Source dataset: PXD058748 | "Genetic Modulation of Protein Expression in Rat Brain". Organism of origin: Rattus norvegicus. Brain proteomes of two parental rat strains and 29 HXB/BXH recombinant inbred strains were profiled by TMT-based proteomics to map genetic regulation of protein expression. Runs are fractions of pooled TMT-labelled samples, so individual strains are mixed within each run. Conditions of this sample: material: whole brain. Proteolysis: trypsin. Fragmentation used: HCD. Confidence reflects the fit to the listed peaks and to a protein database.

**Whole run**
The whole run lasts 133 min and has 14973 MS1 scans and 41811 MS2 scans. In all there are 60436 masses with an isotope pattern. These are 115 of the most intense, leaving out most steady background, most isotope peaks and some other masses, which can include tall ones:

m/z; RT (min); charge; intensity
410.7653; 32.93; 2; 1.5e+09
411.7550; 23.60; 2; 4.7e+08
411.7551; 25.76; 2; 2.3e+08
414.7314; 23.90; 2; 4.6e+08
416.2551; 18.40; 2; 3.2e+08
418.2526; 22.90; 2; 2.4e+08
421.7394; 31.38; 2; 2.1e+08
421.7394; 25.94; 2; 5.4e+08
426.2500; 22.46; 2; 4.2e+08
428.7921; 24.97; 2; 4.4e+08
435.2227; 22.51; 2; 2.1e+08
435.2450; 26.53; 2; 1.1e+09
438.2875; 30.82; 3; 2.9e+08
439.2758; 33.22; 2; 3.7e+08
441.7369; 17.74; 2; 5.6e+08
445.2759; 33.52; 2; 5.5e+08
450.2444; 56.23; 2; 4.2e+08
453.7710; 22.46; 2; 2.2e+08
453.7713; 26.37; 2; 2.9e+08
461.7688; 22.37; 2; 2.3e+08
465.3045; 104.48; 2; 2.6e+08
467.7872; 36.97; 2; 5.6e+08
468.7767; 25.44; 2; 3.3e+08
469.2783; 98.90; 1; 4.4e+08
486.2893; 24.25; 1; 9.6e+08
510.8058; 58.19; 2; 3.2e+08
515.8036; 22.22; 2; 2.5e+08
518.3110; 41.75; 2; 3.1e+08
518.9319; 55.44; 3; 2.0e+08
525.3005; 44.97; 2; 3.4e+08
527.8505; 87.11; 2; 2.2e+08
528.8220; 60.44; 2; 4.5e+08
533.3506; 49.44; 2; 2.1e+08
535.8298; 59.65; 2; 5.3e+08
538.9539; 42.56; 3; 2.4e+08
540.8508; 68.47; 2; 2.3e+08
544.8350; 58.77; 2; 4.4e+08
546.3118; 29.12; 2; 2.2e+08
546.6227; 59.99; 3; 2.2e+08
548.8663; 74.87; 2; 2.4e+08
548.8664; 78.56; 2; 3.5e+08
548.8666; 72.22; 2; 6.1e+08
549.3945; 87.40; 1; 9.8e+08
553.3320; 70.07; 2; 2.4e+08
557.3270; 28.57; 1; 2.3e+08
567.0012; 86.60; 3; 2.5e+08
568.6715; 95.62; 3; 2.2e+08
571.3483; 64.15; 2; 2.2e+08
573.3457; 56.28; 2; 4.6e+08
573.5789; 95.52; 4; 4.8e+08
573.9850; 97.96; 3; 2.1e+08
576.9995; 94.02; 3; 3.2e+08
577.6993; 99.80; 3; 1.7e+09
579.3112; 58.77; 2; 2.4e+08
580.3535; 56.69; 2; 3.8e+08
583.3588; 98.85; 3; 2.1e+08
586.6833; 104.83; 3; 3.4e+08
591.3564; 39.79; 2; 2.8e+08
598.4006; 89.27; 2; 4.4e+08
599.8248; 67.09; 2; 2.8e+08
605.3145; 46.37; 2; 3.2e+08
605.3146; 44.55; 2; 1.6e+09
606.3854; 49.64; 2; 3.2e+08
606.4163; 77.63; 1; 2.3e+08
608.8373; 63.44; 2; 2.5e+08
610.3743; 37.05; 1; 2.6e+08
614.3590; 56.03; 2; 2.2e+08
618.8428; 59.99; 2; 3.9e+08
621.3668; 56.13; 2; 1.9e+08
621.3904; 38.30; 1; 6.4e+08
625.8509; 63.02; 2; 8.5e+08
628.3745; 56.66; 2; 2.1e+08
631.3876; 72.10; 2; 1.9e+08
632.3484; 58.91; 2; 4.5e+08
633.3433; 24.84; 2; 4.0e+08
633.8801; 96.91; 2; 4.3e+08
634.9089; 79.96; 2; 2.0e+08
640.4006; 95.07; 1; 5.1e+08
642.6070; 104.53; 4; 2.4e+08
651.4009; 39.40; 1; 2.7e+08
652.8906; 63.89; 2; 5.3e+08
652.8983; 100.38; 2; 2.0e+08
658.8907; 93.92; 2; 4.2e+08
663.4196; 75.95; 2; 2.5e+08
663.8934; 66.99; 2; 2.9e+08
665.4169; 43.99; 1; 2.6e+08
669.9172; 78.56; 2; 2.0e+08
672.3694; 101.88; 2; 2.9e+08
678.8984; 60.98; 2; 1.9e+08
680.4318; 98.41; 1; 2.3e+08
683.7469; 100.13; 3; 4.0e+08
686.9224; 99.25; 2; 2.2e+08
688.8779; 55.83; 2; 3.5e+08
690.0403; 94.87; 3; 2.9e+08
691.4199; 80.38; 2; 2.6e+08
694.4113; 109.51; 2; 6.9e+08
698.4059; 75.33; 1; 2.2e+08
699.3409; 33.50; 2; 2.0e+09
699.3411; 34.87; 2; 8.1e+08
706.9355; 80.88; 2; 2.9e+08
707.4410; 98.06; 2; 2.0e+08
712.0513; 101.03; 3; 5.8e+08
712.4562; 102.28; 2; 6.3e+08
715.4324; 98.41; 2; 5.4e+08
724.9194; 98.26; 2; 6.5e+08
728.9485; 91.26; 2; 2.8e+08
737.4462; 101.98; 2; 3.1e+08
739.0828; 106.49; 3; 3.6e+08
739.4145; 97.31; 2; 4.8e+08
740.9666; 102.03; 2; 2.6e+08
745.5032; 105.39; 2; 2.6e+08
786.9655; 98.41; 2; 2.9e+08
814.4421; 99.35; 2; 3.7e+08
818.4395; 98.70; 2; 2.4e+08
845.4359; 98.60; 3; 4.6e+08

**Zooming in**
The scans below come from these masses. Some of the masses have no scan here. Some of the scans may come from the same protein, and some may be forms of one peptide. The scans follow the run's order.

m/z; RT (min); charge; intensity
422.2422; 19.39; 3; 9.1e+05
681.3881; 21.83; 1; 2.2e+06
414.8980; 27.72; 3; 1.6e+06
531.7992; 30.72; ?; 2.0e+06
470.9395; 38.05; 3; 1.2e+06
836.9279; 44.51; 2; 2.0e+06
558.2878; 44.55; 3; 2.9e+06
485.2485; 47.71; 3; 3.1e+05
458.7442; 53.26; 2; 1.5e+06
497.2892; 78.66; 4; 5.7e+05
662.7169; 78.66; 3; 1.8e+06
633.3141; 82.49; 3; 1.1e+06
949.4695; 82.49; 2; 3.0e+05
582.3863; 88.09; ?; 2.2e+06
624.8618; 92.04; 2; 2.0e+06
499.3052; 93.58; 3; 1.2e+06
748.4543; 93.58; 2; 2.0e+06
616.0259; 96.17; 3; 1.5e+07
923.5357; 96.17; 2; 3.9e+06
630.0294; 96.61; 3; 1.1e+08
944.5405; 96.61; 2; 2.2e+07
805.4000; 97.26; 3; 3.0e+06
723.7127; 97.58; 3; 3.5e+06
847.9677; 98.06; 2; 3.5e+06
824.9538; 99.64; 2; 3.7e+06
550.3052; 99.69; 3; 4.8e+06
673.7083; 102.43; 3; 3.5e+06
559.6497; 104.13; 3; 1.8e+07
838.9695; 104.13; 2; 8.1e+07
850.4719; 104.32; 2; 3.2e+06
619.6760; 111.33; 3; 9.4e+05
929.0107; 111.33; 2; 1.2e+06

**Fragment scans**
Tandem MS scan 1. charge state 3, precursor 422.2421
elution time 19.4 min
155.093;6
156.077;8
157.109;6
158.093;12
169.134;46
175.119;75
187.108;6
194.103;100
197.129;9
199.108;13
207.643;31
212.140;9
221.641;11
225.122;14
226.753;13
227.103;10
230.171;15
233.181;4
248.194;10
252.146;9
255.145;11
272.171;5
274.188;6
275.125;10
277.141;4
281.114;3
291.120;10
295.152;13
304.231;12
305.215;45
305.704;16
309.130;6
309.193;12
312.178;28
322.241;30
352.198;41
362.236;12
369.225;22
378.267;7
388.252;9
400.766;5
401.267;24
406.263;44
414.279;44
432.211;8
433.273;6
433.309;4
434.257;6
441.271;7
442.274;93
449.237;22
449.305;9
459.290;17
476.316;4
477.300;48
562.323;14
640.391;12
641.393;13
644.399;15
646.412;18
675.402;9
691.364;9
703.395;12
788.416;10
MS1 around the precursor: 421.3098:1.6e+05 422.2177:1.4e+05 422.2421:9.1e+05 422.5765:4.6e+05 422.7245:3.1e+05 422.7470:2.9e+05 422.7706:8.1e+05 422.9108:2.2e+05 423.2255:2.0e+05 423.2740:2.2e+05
Putative peptide: [TMTpro]-TAPEIHHR
Est. probability: 99%
Not ruled out: none close
Peak identities: 175.12 y1, 312.18 y2, 449.24 y3, 225.12 y3²⁺, 562.32 y4, 691.36 y5, 788.42 y6, 406.26 b1, 477.30 b2, 703.40 b4, 157.11 y1-H2O, 158.09 y1-NH3, 295.15 y2-NH3, 432.21 y3-NH3, 459.29 b2-H2O, 378.27 a1, 449.31 a2, 675.40 a4, 305.22 intact tag

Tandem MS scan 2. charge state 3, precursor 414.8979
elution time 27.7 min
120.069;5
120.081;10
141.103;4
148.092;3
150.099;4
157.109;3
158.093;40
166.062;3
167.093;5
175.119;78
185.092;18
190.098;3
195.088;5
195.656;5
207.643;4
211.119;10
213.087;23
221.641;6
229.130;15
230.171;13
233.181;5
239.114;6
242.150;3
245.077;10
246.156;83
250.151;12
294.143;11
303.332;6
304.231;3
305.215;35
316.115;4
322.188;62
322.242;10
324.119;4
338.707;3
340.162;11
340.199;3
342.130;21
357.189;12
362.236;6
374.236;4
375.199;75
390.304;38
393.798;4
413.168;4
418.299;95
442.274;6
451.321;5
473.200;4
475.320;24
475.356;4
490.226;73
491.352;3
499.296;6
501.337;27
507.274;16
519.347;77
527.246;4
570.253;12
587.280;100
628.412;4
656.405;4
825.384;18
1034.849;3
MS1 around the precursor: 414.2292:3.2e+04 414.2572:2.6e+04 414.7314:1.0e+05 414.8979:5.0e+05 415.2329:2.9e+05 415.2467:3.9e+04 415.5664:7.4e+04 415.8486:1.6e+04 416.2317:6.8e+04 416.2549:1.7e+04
Putative peptide: [TMTpro]-ITHPDEAR
Est. probability: 99%
Not ruled out: none close
Peak identities: 175.12 y1, 246.16 y2, 375.20 y3, 490.23 y4, 587.28 y5, 294.14 y5²⁺, 825.38 y7, 418.30 b1, 519.35 b2, 656.41 b3, 157.11 y1-H2O, 158.09 y1-NH3, 229.13 y2-NH3, 357.19 y3-H2O, 473.20 y4-NH3, 570.25 y5-NH3, 501.34 b2-H2O, 390.30 a1, 491.35 a2, 628.41 a3, 185.09 internal PD-CO, 211.12 internal TH-CO, 213.09 internal PD, 239.11 internal TH, 245.08 internal DE, 316.12 internal DEA, 324.12 internal PDE-H2O, 342.13 internal PDE, 413.17 internal PDEA, 305.22 intact tag

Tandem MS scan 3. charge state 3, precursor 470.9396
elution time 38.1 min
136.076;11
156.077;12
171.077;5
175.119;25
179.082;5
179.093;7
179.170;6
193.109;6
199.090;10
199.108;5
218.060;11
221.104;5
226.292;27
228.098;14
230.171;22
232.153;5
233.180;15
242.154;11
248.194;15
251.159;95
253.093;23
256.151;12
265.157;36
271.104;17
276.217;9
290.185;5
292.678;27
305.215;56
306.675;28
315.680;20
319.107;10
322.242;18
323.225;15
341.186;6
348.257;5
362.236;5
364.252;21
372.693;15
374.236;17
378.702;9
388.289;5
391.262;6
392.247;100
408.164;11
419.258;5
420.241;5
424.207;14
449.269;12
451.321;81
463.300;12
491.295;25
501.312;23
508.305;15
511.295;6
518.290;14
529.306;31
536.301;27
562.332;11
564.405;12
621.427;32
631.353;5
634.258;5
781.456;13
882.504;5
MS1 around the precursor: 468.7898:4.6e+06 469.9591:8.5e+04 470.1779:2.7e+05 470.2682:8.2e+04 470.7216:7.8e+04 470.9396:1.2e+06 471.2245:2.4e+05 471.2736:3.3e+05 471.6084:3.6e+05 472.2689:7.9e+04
Putative peptide: [TMTpro]-SHTC[Carbamidomethyl]GLK[TMTpro]
Est. probability: 99%
Not ruled out: none close
Peak identities: 451.32 y1, 564.41 y2, 621.43 y3, 781.46 y4, 882.50 y5, 392.25 b1, 529.31 b2, 265.16 b2²⁺, 315.68 b3²⁺, 424.21 b5²⁺, 511.30 b2-H2O, 256.15 b2-H2O²⁺, 306.68 b3-H2O²⁺, 364.25 a1, 501.31 a2, 319.11 internal TC[Carbamidomethyl]G, 305.22 intact tag

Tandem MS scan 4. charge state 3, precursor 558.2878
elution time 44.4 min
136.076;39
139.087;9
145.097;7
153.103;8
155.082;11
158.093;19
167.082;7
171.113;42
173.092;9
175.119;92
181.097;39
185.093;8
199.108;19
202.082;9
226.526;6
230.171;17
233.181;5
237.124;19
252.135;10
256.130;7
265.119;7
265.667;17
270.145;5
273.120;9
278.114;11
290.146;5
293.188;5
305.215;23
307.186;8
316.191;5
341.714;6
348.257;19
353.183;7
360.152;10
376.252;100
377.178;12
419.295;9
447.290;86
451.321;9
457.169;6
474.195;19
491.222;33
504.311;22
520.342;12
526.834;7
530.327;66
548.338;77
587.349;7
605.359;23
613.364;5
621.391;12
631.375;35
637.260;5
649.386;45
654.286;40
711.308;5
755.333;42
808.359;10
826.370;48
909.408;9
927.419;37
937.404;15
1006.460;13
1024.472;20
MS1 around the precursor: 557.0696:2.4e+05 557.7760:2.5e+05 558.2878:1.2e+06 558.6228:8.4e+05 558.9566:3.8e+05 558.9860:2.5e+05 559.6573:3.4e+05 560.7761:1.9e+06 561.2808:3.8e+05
Putative peptide: [TMTpro]-AATTPTATYNSDR
Est. probability: 99%
Not ruled out: none close
Peak identities: 175.12 y1, 290.15 y2, 377.18 y3, 491.22 y4, 654.29 y5, 755.33 y6, 826.37 y7, 927.42 y8, 1024.47 y9, 376.25 b1, 447.29 b2, 548.34 b3, 649.39 b4, 158.09 y1-NH3, 273.12 y2-NH3, 360.15 y3-NH3, 474.20 y4-NH3, 637.26 y5-NH3, 808.36 y7-H2O, 909.41 y8-H2O, 1006.46 y9-H2O, 530.33 b3-H2O, 631.38 b4-H2O, 348.26 a1, 419.30 a2, 520.34 a3, 621.39 a4, 145.10 internal AT-CO, 155.08 internal AT-H2O, 171.11 internal TP-CO, 173.09 internal AT, 181.10 internal TP-H2O, 199.11 internal TP, 202.08 internal NS, 237.12 internal TY-CO, 252.14 internal PTA-H2O, 265.12 internal TY, 270.15 internal PTA, 278.11 internal YN, 136.08 immonium Y, 305.22 intact tag

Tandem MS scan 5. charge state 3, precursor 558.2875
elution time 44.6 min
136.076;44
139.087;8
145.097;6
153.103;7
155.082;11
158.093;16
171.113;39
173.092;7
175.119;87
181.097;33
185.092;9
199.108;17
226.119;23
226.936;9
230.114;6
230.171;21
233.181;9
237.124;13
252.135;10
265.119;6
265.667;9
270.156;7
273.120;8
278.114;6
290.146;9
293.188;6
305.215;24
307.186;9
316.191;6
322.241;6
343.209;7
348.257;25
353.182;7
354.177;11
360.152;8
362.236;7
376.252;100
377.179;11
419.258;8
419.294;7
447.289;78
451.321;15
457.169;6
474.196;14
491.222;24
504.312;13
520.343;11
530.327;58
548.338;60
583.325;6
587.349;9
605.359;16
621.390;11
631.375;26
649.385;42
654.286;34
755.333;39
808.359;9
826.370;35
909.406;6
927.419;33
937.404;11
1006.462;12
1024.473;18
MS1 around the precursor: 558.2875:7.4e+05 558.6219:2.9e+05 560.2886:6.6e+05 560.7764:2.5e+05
Same precursor as scan 4 and at about the same time. Recurring here: scan 4's y2, y3, y4, y5, y6, y7, y8 and y9.
Putative peptide: [TMTpro]-AATTPTATYNSDR
Est. probability: 99%
Not ruled out: none close
Peak identities: 175.12 y1, 290.15 y2, 377.18 y3, 491.22 y4, 654.29 y5, 755.33 y6, 826.37 y7, 927.42 y8, 1024.47 y9, 376.25 b1, 447.29 b2, 548.34 b3, 649.39 b4, 158.09 y1-NH3, 273.12 y2-NH3, 360.15 y3-NH3, 474.20 y4-NH3, 808.36 y7-H2O, 909.41 y8-H2O, 1006.46 y9-H2O, 530.33 b3-H2O, 631.38 b4-H2O, 348.26 a1, 419.29 a2, 520.34 a3, 621.39 a4, 145.10 internal AT-CO, 155.08 internal AT-H2O, 171.11 internal TP-CO, 173.09 internal AT, 181.10 internal TP-H2O, 199.11 internal TP, 237.12 internal TY-CO, 265.12 internal TY, 278.11 internal YN, 136.08 immonium Y, 305.22 intact tag

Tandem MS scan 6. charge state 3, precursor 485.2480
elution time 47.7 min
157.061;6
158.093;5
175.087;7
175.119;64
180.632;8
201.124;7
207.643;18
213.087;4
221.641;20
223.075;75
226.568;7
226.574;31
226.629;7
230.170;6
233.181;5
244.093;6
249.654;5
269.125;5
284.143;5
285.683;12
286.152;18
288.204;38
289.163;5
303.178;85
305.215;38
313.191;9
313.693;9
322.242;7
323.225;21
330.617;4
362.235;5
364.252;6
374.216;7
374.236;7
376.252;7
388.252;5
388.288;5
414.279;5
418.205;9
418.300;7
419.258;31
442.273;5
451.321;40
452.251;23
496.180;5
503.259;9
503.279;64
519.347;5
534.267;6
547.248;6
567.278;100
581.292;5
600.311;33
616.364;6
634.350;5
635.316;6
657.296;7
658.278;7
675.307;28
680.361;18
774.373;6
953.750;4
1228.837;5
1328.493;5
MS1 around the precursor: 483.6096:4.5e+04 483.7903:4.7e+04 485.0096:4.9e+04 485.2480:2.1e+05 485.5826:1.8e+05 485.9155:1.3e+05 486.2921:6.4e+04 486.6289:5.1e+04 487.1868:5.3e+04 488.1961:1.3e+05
Putative peptide: [TMTpro]-M[Oxidation]DLVQEDQR
Est. probability: 99%
Not ruled out: none close
Peak identities: 175.12 y1, 303.18 y2, 418.21 y3, 547.25 y4, 675.31 y5, 774.37 y6, 452.25 b1, 567.28 b2, 680.36 b3, 158.09 y1-NH3, 286.15 y2-NH3, 657.30 y5-H2O, 658.28 y5-NH3, 503.28 b2-CH4SO, 616.36 b3-CH4SO, 305.22 intact tag

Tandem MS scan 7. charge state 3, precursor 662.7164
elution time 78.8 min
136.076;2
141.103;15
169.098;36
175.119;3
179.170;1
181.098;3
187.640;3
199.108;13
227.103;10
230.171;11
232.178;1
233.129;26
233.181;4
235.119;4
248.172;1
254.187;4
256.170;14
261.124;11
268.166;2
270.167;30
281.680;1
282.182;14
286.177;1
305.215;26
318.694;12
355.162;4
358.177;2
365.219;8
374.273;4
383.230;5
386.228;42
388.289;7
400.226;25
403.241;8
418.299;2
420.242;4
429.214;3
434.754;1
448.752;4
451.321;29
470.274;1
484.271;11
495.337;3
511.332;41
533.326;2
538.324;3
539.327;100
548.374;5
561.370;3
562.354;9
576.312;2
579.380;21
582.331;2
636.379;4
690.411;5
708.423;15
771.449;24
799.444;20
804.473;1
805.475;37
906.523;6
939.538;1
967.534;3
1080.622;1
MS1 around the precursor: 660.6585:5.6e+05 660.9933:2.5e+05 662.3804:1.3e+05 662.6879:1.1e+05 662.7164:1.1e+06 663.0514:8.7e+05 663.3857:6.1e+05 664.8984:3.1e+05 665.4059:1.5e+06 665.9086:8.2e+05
Putative peptide: [TMTpro]-PHPYPALTPEQK[TMTpro]
Est. probability: 99%
Not ruled out: none close
Peak identities: 451.32 y1, 579.38 y2, 708.42 y3, 805.48 y4, 403.24 y4²⁺, 906.52 y5, 539.33 b2, 270.17 b2²⁺, 636.38 b3, 318.69 b3²⁺, 799.44 b4, 400.23 b4²⁺, 448.75 b5²⁺, 967.53 b6, 484.27 b6²⁺, 1080.62 b7, 561.37 y2-H2O, 562.35 y2-NH3, 281.68 y2-NH3²⁺, 690.41 y3-H2O, 582.33 b8-H2O²⁺, 374.27 a1, 511.33 a2, 771.45 a4, 939.54 a6, 141.10 internal PA-CO, 169.10 internal PA, 181.10 internal TP-H2O, 199.11 internal TP, 227.10 internal PE, 233.13 internal PY-CO, 235.12 internal HP, 261.12 internal PY, 268.17 internal ALT-H2O, 282.18 internal PAL, 286.18 internal ALT, 355.16 internal PEQ, 358.18 internal PYP, 383.23 internal PALT, 429.21 internal PYPA, 136.08 immonium Y, 305.22 intact tag

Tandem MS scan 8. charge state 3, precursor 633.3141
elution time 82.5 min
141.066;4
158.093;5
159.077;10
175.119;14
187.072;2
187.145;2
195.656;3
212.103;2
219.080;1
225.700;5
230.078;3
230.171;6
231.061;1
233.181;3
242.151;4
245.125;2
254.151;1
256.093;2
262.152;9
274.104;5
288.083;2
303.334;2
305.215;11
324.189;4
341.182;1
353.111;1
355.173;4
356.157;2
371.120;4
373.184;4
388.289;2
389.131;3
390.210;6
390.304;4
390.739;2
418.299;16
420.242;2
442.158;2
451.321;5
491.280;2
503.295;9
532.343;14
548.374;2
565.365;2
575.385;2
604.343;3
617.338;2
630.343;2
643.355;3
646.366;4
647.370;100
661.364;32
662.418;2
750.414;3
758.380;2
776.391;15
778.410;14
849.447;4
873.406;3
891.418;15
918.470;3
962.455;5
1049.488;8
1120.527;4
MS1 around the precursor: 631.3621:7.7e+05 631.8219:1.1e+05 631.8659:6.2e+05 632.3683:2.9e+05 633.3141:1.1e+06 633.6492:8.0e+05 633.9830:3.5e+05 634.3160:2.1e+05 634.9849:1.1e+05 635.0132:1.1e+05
Putative peptide: [TMTpro]-LNDMASADDGTLQSR
Est. probability: 99%
Not ruled out: none close
Peak identities: 175.12 y1, 262.15 y2, 390.21 y3, 503.30 y4, 604.34 y5, 661.36 y6, 776.39 y7, 891.42 y8, 962.46 y9, 1049.49 y10, 1120.53 y11, 418.30 b1, 532.34 b2, 647.37 b3, 778.41 b4, 849.45 b5, 158.09 y1-NH3, 245.13 y2-NH3, 373.18 y3-NH3, 643.36 y6-H2O, 758.38 y7-H2O, 873.41 y8-H2O, 630.34 b3-NH3, 918.47 b6-H2O, 390.30 a1, 750.41 a4, 141.07 internal AS-H2O, 159.08 internal AS, 187.07 internal AD, 230.08 internal ND, 231.06 internal DD, 242.15 internal LQ, 256.09 internal SAD-H2O, 274.10 internal SAD, 288.08 internal DDG, 389.13 internal SADD, 305.22 intact tag

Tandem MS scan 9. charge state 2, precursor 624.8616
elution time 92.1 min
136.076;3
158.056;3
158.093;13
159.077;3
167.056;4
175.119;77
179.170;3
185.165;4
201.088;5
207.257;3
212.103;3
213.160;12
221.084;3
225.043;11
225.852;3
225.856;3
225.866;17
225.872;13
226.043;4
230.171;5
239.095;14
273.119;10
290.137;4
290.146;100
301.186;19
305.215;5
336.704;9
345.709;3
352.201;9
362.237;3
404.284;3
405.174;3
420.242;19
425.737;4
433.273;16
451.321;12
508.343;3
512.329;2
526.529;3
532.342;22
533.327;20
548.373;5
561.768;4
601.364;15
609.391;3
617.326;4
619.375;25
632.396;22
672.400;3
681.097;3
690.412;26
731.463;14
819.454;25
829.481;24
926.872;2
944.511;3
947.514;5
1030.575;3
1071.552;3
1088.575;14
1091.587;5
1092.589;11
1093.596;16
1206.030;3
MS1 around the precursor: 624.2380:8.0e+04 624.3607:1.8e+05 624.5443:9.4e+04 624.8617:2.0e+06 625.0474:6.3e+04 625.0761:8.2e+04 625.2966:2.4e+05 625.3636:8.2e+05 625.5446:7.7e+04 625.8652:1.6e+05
Putative peptide: [TMTpro]-DLVVIDDR
Est. probability: 99%
Not ruled out: none close
Peak identities: 175.12 y1, 290.15 y2, 405.17 y3, 617.33 y5, 829.48 y7, 420.24 b1, 533.33 b2, 632.40 b3, 731.46 b4, 158.09 y1-NH3, 273.12 y2-NH3, 185.17 internal LV-CO, 213.16 internal LV, 305.22 intact tag

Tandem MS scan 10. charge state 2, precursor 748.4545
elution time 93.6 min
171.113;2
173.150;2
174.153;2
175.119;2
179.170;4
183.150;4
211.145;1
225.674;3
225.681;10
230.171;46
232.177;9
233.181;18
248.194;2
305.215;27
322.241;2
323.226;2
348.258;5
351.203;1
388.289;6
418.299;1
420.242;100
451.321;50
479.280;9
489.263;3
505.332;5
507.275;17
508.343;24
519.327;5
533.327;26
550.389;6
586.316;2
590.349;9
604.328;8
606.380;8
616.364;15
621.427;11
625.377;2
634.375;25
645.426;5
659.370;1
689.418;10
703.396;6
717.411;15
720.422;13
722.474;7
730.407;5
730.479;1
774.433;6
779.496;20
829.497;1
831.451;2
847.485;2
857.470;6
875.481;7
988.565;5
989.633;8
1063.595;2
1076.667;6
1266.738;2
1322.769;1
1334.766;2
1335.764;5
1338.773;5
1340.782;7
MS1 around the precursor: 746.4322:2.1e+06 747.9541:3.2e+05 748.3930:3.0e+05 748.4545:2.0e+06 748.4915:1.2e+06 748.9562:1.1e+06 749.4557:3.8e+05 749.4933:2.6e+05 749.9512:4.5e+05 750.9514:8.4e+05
Putative peptide: [TMTpro]-DSPIGTLGK[TMTpro]
Est. probability: 99%
Not ruled out: none close
Peak identities: 451.32 y1, 508.34 y2, 621.43 y3, 722.47 y4, 779.50 y5, 989.63 y7, 1076.67 y8, 420.24 b1, 507.28 b2, 604.33 b3, 717.41 b4, 774.43 b5, 875.48 b6, 988.57 b7, 489.26 b2-H2O, 586.32 b3-H2O, 857.47 b6-H2O, 479.28 a2, 689.42 a4, 847.49 a6, 171.11 internal IG, 183.15 internal PI-CO, 211.15 internal PI, 305.22 intact tag

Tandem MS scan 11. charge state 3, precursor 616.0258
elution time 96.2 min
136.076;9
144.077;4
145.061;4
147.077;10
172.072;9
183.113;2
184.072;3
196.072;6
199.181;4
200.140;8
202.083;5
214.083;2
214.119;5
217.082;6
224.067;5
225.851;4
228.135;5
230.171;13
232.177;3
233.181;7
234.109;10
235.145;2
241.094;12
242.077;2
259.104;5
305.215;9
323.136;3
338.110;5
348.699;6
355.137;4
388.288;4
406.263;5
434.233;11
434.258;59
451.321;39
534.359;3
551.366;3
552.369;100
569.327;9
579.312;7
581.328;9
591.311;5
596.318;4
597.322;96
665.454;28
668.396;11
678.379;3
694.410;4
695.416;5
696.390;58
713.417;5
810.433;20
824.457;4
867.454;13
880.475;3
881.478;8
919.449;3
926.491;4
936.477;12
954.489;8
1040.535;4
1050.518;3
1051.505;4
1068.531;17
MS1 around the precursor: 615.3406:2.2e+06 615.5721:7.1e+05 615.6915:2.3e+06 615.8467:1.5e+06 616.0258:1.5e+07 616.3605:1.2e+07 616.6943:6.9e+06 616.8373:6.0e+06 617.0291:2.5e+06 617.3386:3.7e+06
Putative peptide: [TMTpro]-EYVNGSNLITK[TMTpro]
Est. probability: 99%
Not ruled out: none close
Peak identities: 451.32 y1, 552.37 y2, 665.45 y3, 434.26 b1, 597.32 b2, 696.39 b3, 810.43 b4, 867.45 b5, 954.49 b6, 1068.53 b7, 534.36 y2-H2O, 579.31 b2-H2O, 678.38 b3-H2O, 936.48 b6-H2O, 1050.52 b7-H2O, 1051.51 b7-NH3, 406.26 a1, 569.33 a2, 668.40 a3, 926.49 a6, 1040.54 a7, 144.08 internal NG-CO, 145.06 internal GS, 172.07 internal NG, 184.07 internal SN-H2O, 200.14 internal NL-CO, 202.08 internal SN, 214.12 internal VN, 228.14 internal NL, 241.09 internal NGS-H2O, 259.10 internal NGS, 136.08 immonium Y, 305.22 intact tag

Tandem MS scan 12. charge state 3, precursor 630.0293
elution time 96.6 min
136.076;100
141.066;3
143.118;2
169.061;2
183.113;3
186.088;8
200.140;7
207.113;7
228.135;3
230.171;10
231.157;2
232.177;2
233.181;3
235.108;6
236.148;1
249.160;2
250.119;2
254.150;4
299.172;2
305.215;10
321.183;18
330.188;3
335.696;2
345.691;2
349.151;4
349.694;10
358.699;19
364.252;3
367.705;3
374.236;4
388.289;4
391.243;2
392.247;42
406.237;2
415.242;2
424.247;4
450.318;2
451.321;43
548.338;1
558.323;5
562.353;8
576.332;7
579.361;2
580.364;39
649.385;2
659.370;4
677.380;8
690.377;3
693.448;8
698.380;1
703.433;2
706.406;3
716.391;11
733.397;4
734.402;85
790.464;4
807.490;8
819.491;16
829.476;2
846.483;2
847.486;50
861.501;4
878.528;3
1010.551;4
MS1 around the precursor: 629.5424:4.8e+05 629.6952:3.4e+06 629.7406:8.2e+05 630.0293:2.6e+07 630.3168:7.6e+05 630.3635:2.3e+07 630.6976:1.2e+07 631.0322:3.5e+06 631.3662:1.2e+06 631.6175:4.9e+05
Putative peptide: [TMTpro]-SPSTGLYANLEK[TMTpro]
Est. probability: 99%
Not ruled out: none close
Peak identities: 451.32 y1, 580.36 y2, 693.45 y3, 807.49 y4, 878.53 y5, 392.25 b1, 576.33 b3, 677.38 b4, 734.40 b5, 847.49 b6, 1010.55 b7, 562.35 y2-H2O, 790.46 y4-NH3, 861.50 y5-NH3, 558.32 b3-H2O, 659.37 b4-H2O, 716.39 b5-H2O, 829.48 b6-H2O, 364.25 a1, 548.34 a3, 649.39 a4, 706.41 a5, 819.49 a6, 186.09 internal AN, 200.14 internal NL-CO, 207.11 internal YA-CO, 228.14 internal NL, 235.11 internal YA, 299.17 internal ANL, 349.15 internal YAN, 136.08 immonium Y, 305.22 intact tag

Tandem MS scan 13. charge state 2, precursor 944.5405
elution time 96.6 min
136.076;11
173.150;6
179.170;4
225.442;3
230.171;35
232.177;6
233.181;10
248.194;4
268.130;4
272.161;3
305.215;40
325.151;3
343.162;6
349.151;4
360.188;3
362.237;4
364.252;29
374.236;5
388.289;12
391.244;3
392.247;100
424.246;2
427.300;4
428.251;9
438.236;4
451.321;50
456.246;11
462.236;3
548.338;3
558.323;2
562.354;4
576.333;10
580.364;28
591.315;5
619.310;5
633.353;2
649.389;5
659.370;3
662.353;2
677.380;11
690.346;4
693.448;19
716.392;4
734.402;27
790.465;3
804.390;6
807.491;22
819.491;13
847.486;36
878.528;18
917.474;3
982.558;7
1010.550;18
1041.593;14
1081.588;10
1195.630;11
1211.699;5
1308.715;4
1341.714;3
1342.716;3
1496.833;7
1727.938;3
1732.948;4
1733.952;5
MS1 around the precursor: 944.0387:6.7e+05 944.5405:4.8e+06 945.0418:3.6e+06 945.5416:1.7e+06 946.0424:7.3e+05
The same neutral mass as scan 12, at another charge and at about the same time. The peaks in common include scan 12's b5, b6, b7, y1, y2, y3, y4 and y5.
Putative peptide: [TMTpro]-SPSTGLYANLEK[TMTpro]
Est. probability: 99%
Not ruled out: none close
Peak identities: 451.32 y1, 580.36 y2, 693.45 y3, 807.49 y4, 878.53 y5, 1041.59 y6, 1211.70 y8, 1496.83 y11, 392.25 b1, 576.33 b3, 677.38 b4, 734.40 b5, 847.49 b6, 1010.55 b7, 1081.59 b8, 1195.63 b9, 1308.72 b10, 562.35 y2-H2O, 790.47 y4-NH3, 558.32 b3-H2O, 659.37 b4-H2O, 716.39 b5-H2O, 364.25 a1, 548.34 a3, 649.39 a4, 819.49 a6, 982.56 a7, 272.16 internal TGL, 343.16 internal PSTG, 349.15 internal YAN, 456.25 internal PSTGL, 462.24 internal LYAN, 619.31 internal PSTGLY, 136.08 immonium Y, 305.22 intact tag

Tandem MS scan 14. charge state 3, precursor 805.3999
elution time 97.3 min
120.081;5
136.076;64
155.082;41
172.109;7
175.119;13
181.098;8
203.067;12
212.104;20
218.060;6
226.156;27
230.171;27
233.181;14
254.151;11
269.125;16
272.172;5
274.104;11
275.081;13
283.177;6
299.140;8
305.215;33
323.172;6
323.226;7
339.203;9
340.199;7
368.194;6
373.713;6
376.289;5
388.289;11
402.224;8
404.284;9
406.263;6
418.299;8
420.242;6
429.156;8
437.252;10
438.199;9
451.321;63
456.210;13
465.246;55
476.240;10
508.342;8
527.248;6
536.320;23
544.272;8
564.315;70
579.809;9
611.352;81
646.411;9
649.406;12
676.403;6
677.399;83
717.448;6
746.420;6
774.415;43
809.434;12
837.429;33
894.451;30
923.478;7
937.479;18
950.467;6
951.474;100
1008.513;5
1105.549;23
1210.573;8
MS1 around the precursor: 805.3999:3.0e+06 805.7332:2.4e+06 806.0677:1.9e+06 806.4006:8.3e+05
Putative peptide: [TMTpro]-C[Carbamidomethyl]VIC[Carbamidomethyl]GGPGVSDAYYC[Carbamidomethyl]K[TMTpro]
Est. probability: 99%
Not ruled out: none close
Peak identities: 451.32 y1, 611.35 y2, 774.42 y3, 937.48 y4, 1008.51 y5, 1210.57 y7, 465.25 b1, 564.32 b2, 677.40 b3, 837.43 b4, 894.45 b5, 951.47 b6, 1105.55 b8, 437.25 a1, 536.32 a2, 649.41 a3, 809.43 a4, 923.48 a6, 155.08 internal GP, 203.07 internal SD, 212.10 internal GGP, 218.06 internal C[Carbamidomethyl]G, 254.15 internal PGV, 269.13 internal GGPG, 274.10 internal SDA, 275.08 internal C[Carbamidomethyl]GG, 456.21 internal PGVSD, 527.25 internal PGVSDA, 136.08 immonium Y, 305.22 intact tag

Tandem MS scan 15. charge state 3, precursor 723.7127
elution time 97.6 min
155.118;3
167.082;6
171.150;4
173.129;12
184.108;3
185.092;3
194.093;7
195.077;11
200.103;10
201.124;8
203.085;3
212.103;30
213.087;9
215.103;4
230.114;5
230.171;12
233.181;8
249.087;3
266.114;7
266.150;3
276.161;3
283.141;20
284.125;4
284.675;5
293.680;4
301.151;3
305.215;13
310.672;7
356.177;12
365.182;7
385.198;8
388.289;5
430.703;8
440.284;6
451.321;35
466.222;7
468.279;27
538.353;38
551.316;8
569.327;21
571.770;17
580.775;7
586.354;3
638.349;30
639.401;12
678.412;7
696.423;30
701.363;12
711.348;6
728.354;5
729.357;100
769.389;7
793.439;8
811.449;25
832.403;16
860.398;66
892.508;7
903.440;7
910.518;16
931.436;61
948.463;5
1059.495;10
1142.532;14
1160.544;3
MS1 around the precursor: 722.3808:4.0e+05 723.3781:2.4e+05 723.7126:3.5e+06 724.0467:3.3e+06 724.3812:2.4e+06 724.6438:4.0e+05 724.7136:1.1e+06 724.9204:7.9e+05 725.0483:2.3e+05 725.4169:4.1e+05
Putative peptide: [TMTpro]-YTC[Carbamidomethyl]MAQTVVDGTSK[TMTpro]
Est. probability: 99%
Not ruled out: none close
Peak identities: 451.32 y1, 538.35 y2, 639.40 y3, 696.42 y4, 811.45 y5, 910.52 y6, 468.28 b1, 569.33 b2, 729.36 b3, 860.40 b4, 931.44 b5, 1059.50 b6, 1160.54 b7, 678.41 y4-H2O, 793.44 y5-H2O, 892.51 y6-H2O, 551.32 b2-H2O, 711.35 b3-H2O, 1142.53 b7-H2O, 440.28 a1, 701.36 a3, 832.40 a4, 903.44 a5, 173.13 internal TV-CO, 200.10 internal AQ, 201.12 internal TV, 203.09 internal MA, 212.10 internal QT-H2O, 215.10 internal VD, 230.11 internal QT, 283.14 internal AQT-H2O, 301.15 internal AQT, 305.22 intact tag

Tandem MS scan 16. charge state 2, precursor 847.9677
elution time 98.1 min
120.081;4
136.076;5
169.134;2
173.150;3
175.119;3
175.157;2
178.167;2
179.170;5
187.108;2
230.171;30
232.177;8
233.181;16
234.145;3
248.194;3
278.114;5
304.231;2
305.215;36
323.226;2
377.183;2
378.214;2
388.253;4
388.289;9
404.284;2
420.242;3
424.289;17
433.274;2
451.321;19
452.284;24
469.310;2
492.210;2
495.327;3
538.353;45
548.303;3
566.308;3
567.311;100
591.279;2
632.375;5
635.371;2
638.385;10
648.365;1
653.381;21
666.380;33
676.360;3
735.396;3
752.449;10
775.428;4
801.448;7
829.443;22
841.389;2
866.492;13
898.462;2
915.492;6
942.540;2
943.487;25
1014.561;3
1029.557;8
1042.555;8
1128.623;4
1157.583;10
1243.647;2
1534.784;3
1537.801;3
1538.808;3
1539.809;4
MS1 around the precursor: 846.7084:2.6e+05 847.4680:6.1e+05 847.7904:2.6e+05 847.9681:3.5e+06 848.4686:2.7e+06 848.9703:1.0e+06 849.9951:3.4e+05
Putative peptide: [TMTpro]-FDVYNVDSK[TMTpro]
Est. probability: 99%
Not ruled out: none close
Peak identities: 451.32 y1, 538.35 y2, 653.38 y3, 752.45 y4, 866.49 y5, 1029.56 y6, 1128.62 y7, 1243.65 y8, 452.28 b1, 567.31 b2, 666.38 b3, 829.44 b4, 943.49 b5, 1042.56 b6, 1157.58 b7, 635.37 y3-H2O, 648.37 b3-H2O, 424.29 a1, 638.39 a3, 801.45 a4, 915.49 a5, 1014.56 a6, 278.11 internal YN, 377.18 internal VYN, 492.21 internal DVYN, 120.08 immonium F, 136.08 immonium Y, 305.22 intact tag

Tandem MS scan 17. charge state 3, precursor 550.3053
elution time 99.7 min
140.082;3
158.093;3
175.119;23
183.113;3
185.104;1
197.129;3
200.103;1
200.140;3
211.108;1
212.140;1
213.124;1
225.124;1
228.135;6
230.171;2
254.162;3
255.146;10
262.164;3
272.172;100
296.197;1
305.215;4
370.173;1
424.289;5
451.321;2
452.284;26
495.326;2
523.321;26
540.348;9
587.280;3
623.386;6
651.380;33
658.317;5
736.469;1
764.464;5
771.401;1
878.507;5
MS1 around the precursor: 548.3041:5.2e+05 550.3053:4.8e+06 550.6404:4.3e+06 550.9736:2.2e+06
Putative peptide: [TMTpro]-FAQLNLAAEDPR
Est. probability: 99%
Not ruled out: none close
Peak identities: 175.12 y1, 272.17 y2, 587.28 y5, 658.32 y6, 771.40 y7, 452.28 b1, 523.32 b2, 651.38 b3, 764.46 b4, 878.51 b5, 158.09 y1-NH3, 254.16 y2-H2O, 255.15 y2-NH3, 370.17 y3-NH3, 424.29 a1, 495.33 a2, 623.39 a3, 736.47 a4, 200.10 internal AQ, 200.14 internal LN-CO, 228.14 internal LN, 305.22 intact tag

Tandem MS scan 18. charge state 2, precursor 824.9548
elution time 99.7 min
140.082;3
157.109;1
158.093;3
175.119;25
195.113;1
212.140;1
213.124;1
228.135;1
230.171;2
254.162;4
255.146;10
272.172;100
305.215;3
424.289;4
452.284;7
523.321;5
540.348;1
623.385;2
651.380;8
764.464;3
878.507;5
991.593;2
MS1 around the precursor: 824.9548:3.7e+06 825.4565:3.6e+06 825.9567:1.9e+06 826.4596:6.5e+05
The same neutral mass as scan 17, in a different charge state and at about the same time. The peaks in common include scan 17's b1, b2, b3, b4, b5, y1 and y2.
Putative peptide: [TMTpro]-FAQLNLAAEDPR
Est. probability: 99%
Not ruled out: none close
Peak identities: 175.12 y1, 272.17 y2, 452.28 b1, 523.32 b2, 651.38 b3, 764.46 b4, 878.51 b5, 991.59 b6, 157.11 y1-H2O, 158.09 y1-NH3, 254.16 y2-H2O, 255.15 y2-NH3, 424.29 a1, 623.39 a3, 228.14 internal LN, 305.22 intact tag

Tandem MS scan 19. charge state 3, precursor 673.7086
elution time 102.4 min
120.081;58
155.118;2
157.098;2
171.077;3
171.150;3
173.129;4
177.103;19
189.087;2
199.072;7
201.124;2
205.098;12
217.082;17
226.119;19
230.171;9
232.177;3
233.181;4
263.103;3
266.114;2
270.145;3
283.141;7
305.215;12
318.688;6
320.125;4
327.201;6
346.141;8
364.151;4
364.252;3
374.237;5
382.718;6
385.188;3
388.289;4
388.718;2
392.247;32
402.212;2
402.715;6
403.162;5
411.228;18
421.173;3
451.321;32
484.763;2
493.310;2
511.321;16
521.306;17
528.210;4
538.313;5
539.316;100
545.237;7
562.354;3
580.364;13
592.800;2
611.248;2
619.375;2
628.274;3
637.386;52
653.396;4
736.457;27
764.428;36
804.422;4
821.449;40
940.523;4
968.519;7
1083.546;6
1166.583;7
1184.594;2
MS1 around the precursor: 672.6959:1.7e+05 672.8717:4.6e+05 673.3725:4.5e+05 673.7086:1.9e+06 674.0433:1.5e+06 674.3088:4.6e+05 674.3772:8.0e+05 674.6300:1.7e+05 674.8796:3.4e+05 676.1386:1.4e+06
Putative peptide: [TMTpro]-SFPQGFDTVVGEK[TMTpro]
Est. probability: 99%
Not ruled out: none close
Peak identities: 451.32 y1, 580.36 y2, 637.39 y3, 736.46 y4, 392.25 b1, 539.32 b2, 764.43 b4, 821.45 b5, 968.52 b6, 1083.55 b7, 1184.59 b8, 562.35 y2-H2O, 619.38 y3-H2O, 521.31 b2-H2O, 804.42 b5-NH3, 1166.58 b8-H2O, 364.25 a1, 511.32 a2, 940.52 a6, 157.10 internal VG, 173.13 internal TV-CO, 177.10 internal GF-CO, 189.09 internal DT-CO, 199.07 internal DT-H2O, 201.12 internal TV, 205.10 internal GF, 217.08 internal DT, 226.12 internal PQ, 263.10 internal FD, 283.14 internal PQG, 320.13 internal GFD, 346.14 internal FDT-H2O, 364.15 internal FDT, 421.17 internal GFDT, 545.24 internal PQGFD, 120.08 immonium F, 305.22 intact tag

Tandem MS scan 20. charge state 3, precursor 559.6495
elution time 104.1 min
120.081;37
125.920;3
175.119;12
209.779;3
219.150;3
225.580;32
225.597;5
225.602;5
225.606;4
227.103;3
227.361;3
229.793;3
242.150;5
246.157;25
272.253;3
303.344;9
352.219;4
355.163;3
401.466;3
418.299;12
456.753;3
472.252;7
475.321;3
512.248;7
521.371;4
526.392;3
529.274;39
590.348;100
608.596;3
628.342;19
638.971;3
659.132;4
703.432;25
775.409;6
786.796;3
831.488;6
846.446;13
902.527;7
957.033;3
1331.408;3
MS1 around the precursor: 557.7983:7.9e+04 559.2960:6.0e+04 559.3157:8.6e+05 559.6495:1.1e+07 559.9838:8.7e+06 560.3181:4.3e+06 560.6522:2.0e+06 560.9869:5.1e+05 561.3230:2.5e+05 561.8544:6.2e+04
Putative peptide: [TMTpro]-IGDLQAFVGPEAR
Est. probability: 99%
Not ruled out: none close
Peak identities: 175.12 y1, 246.16 y2, 472.25 y4, 529.27 y5, 628.34 y6, 775.41 y7, 846.45 y8, 418.30 b1, 475.32 b2, 590.35 b3, 703.43 b4, 831.49 b5, 902.53 b6, 512.25 y5-NH3, 227.10 internal PE, 242.15 internal LQ, 355.16 internal GPEA, 120.08 immonium F

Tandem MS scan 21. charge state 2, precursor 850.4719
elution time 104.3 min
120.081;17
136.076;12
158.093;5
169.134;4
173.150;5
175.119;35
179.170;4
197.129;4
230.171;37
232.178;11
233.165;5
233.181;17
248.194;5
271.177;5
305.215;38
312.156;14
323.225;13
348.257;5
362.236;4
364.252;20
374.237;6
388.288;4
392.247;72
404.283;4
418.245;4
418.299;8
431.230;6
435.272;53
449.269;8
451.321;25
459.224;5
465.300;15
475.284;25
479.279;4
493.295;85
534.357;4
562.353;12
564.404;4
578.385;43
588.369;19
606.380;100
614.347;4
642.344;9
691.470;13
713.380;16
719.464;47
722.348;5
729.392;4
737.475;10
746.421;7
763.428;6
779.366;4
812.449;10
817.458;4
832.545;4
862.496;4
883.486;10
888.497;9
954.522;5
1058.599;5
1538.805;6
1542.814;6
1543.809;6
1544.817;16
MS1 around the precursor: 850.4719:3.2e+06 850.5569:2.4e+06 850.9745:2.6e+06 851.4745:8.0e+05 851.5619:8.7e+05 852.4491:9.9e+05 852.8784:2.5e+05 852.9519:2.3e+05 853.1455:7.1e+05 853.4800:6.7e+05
Putative peptide: [TMTpro]-SSYAVAAPVDFLR
Est. probability: 99%
Not ruled out: none close
Peak identities: 175.12 y1, 435.27 y3, 746.42 y6, 817.46 y7, 888.50 y8, 1058.60 y10, 392.25 b1, 479.28 b2, 642.34 b3, 713.38 b4, 812.45 b5, 883.49 b6, 954.52 b7, 158.09 y1-NH3, 271.18 y2-NH3, 418.25 y3-NH3, 729.39 y6-NH3, 364.25 a1, 614.35 a3, 312.16 internal PVD, 459.22 internal PVDF, 120.08 immonium F, 136.08 immonium Y, 305.22 intact tag

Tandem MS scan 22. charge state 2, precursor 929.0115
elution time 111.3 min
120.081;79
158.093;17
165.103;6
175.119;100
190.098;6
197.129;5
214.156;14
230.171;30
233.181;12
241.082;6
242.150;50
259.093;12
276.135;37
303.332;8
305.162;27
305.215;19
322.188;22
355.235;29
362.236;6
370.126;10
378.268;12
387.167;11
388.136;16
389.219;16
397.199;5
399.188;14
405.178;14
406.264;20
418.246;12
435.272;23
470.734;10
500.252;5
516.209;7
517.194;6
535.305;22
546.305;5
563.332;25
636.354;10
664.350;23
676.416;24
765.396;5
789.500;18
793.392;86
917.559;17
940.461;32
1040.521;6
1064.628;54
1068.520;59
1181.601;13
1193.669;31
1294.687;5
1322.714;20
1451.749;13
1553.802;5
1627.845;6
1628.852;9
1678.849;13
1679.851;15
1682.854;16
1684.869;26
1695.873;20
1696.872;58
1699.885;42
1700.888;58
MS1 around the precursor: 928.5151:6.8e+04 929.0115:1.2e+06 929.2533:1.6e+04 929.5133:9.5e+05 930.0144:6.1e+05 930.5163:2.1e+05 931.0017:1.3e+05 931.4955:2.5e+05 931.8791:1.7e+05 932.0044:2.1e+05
Putative peptide: [TMTpro]-TEEEFQLLQIFR
Est. probability: 99%
Not ruled out: none close
Peak identities: 175.12 y1, 322.19 y2, 435.27 y3, 563.33 y4, 676.42 y5, 789.50 y6, 917.56 y7, 1064.63 y8, 1193.67 y9, 1322.71 y10, 1451.75 y11, 406.26 b1, 535.31 b2, 664.35 b3, 793.39 b4, 940.46 b5, 1068.52 b6, 1181.60 b7, 1294.69 b8, 158.09 y1-NH3, 305.16 y2-NH3, 418.25 y3-NH3, 546.31 y4-NH3, 378.27 a1, 636.35 a3, 765.40 a4, 1040.52 a6, 214.16 internal QL-CO, 241.08 internal EE-H2O, 242.15 internal QL, 259.09 internal EE, 276.14 internal FQ, 355.24 internal QLL, 370.13 internal EEE-H2O, 387.17 internal EFQ-H2O, 388.14 internal EEE, 389.22 internal FQL, 405.18 internal EFQ, 120.08 immonium F, 305.22 intact tag

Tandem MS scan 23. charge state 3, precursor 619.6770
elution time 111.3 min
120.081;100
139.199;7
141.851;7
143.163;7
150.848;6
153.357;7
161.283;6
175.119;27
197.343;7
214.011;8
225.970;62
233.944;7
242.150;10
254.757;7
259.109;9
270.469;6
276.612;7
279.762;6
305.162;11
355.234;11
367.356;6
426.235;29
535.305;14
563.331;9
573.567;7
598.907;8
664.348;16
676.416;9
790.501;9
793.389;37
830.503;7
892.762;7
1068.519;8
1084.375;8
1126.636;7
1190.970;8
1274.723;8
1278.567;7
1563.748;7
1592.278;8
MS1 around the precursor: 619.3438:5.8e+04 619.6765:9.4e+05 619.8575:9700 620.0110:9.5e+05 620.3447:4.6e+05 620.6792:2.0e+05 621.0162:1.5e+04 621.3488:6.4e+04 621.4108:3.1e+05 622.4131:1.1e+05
The same neutral mass as scan 22, at another charge and at about the same time. The peaks in common include that scan's b2, b3, b4, b6, y1, y4 and y5.
Putative peptide: [TMTpro]-TEEEFQLLQIFR
Est. probability: 99%
Not ruled out: none close
Peak identities: 175.12 y1, 563.33 y4, 676.42 y5, 535.31 b2, 664.35 b3, 793.39 b4, 1068.52 b6, 305.16 y2-NH3, 242.15 internal QL, 355.23 internal QLL, 120.08 immonium F

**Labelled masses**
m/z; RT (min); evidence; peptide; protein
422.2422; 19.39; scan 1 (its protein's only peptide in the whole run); [TMTpro]-TAPEIHHR; Cblb (rests on one peptide)
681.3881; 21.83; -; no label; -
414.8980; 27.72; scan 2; [TMTpro]-ITHPDEAR; Fig4
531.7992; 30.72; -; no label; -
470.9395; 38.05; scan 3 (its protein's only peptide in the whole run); [TMTpro]-SHTC[Carbamidomethyl]GLK[TMTpro]; Slitrk4 (rests on one peptide)
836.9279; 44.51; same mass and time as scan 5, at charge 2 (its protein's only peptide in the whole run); [TMTpro]-AATTPTATYNSDR; Cacng2 (rests on one peptide)
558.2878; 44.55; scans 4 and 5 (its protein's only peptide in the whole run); [TMTpro]-AATTPTATYNSDR; Cacng2 (rests on one peptide)
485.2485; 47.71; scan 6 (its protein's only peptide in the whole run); [TMTpro]-M[Oxidation]DLVQEDQR; Rraga (or a close relative) (rests on one peptide)
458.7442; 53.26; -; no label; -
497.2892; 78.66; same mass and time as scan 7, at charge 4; [TMTpro]-PHPYPALTPEQK[TMTpro]; Aldoa
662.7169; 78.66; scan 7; [TMTpro]-PHPYPALTPEQK[TMTpro]; Aldoa
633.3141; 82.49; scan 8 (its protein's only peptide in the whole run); [TMTpro]-LNDMASADDGTLQSR; Ranbp3 (rests on one peptide)
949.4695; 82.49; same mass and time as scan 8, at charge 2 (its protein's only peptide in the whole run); [TMTpro]-LNDMASADDGTLQSR; Ranbp3 (rests on one peptide)
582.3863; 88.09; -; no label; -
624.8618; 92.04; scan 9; [TMTpro]-DLVVIDDR; Fig4
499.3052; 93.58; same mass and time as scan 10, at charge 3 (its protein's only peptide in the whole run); [TMTpro]-DSPIGTLGK[TMTpro]; Mtcl1 (rests on one peptide)
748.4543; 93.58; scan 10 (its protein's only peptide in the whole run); [TMTpro]-DSPIGTLGK[TMTpro]; Mtcl1 (rests on one peptide)
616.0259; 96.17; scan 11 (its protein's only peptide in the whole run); [TMTpro]-EYVNGSNLITK[TMTpro]; Srgap3 (rests on one peptide)
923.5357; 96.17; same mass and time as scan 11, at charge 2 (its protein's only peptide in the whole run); [TMTpro]-EYVNGSNLITK[TMTpro]; Srgap3 (rests on one peptide)
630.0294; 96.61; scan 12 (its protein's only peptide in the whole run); [TMTpro]-SPSTGLYANLEK[TMTpro]; Sirt2 (rests on one peptide)
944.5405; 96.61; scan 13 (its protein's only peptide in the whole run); [TMTpro]-SPSTGLYANLEK[TMTpro]; Sirt2 (rests on one peptide)
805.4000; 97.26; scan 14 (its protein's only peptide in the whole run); [TMTpro]-C[Carbamidomethyl]VIC[Carbamidomethyl]GGPGVSDAYYC[Carbamidomethyl]K[TMTpro]; Phf5a (rests on one peptide)
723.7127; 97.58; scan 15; [TMTpro]-YTC[Carbamidomethyl]MAQTVVDGTSK[TMTpro]; Cntn2
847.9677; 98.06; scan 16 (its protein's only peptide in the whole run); [TMTpro]-FDVYNVDSK[TMTpro]; Cpne9 (rests on one peptide)
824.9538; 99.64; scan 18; [TMTpro]-FAQLNLAAEDPR; Cntn2
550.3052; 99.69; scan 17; [TMTpro]-FAQLNLAAEDPR; Cntn2
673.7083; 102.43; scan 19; [TMTpro]-SFPQGFDTVVGEK[TMTpro]; Abcb10
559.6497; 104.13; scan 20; [TMTpro]-IGDLQAFVGPEAR; Slc3a2
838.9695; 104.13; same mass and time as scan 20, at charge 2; [TMTpro]-IGDLQAFVGPEAR; Slc3a2
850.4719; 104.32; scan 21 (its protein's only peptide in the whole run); [TMTpro]-SSYAVAAPVDFLR; Pitpnm1 (rests on one peptide)
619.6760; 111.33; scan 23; [TMTpro]-TEEEFQLLQIFR; Nlrx1
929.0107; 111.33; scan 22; [TMTpro]-TEEEFQLLQIFR; Nlrx1

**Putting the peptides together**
- Scans 2 and 9: 2 peptides of FIG4 phosphoinositide 5-phosphatase (Fig4, A6KTC8). These scans cover residues 48-55 and 142-149 of its 907 residues.
- Scans 15, 17 and 18: 2 peptides of Contactin-2 (Cntn2, P22063). These scans cover residues 226-237 and 587-600 of its 1040 residues.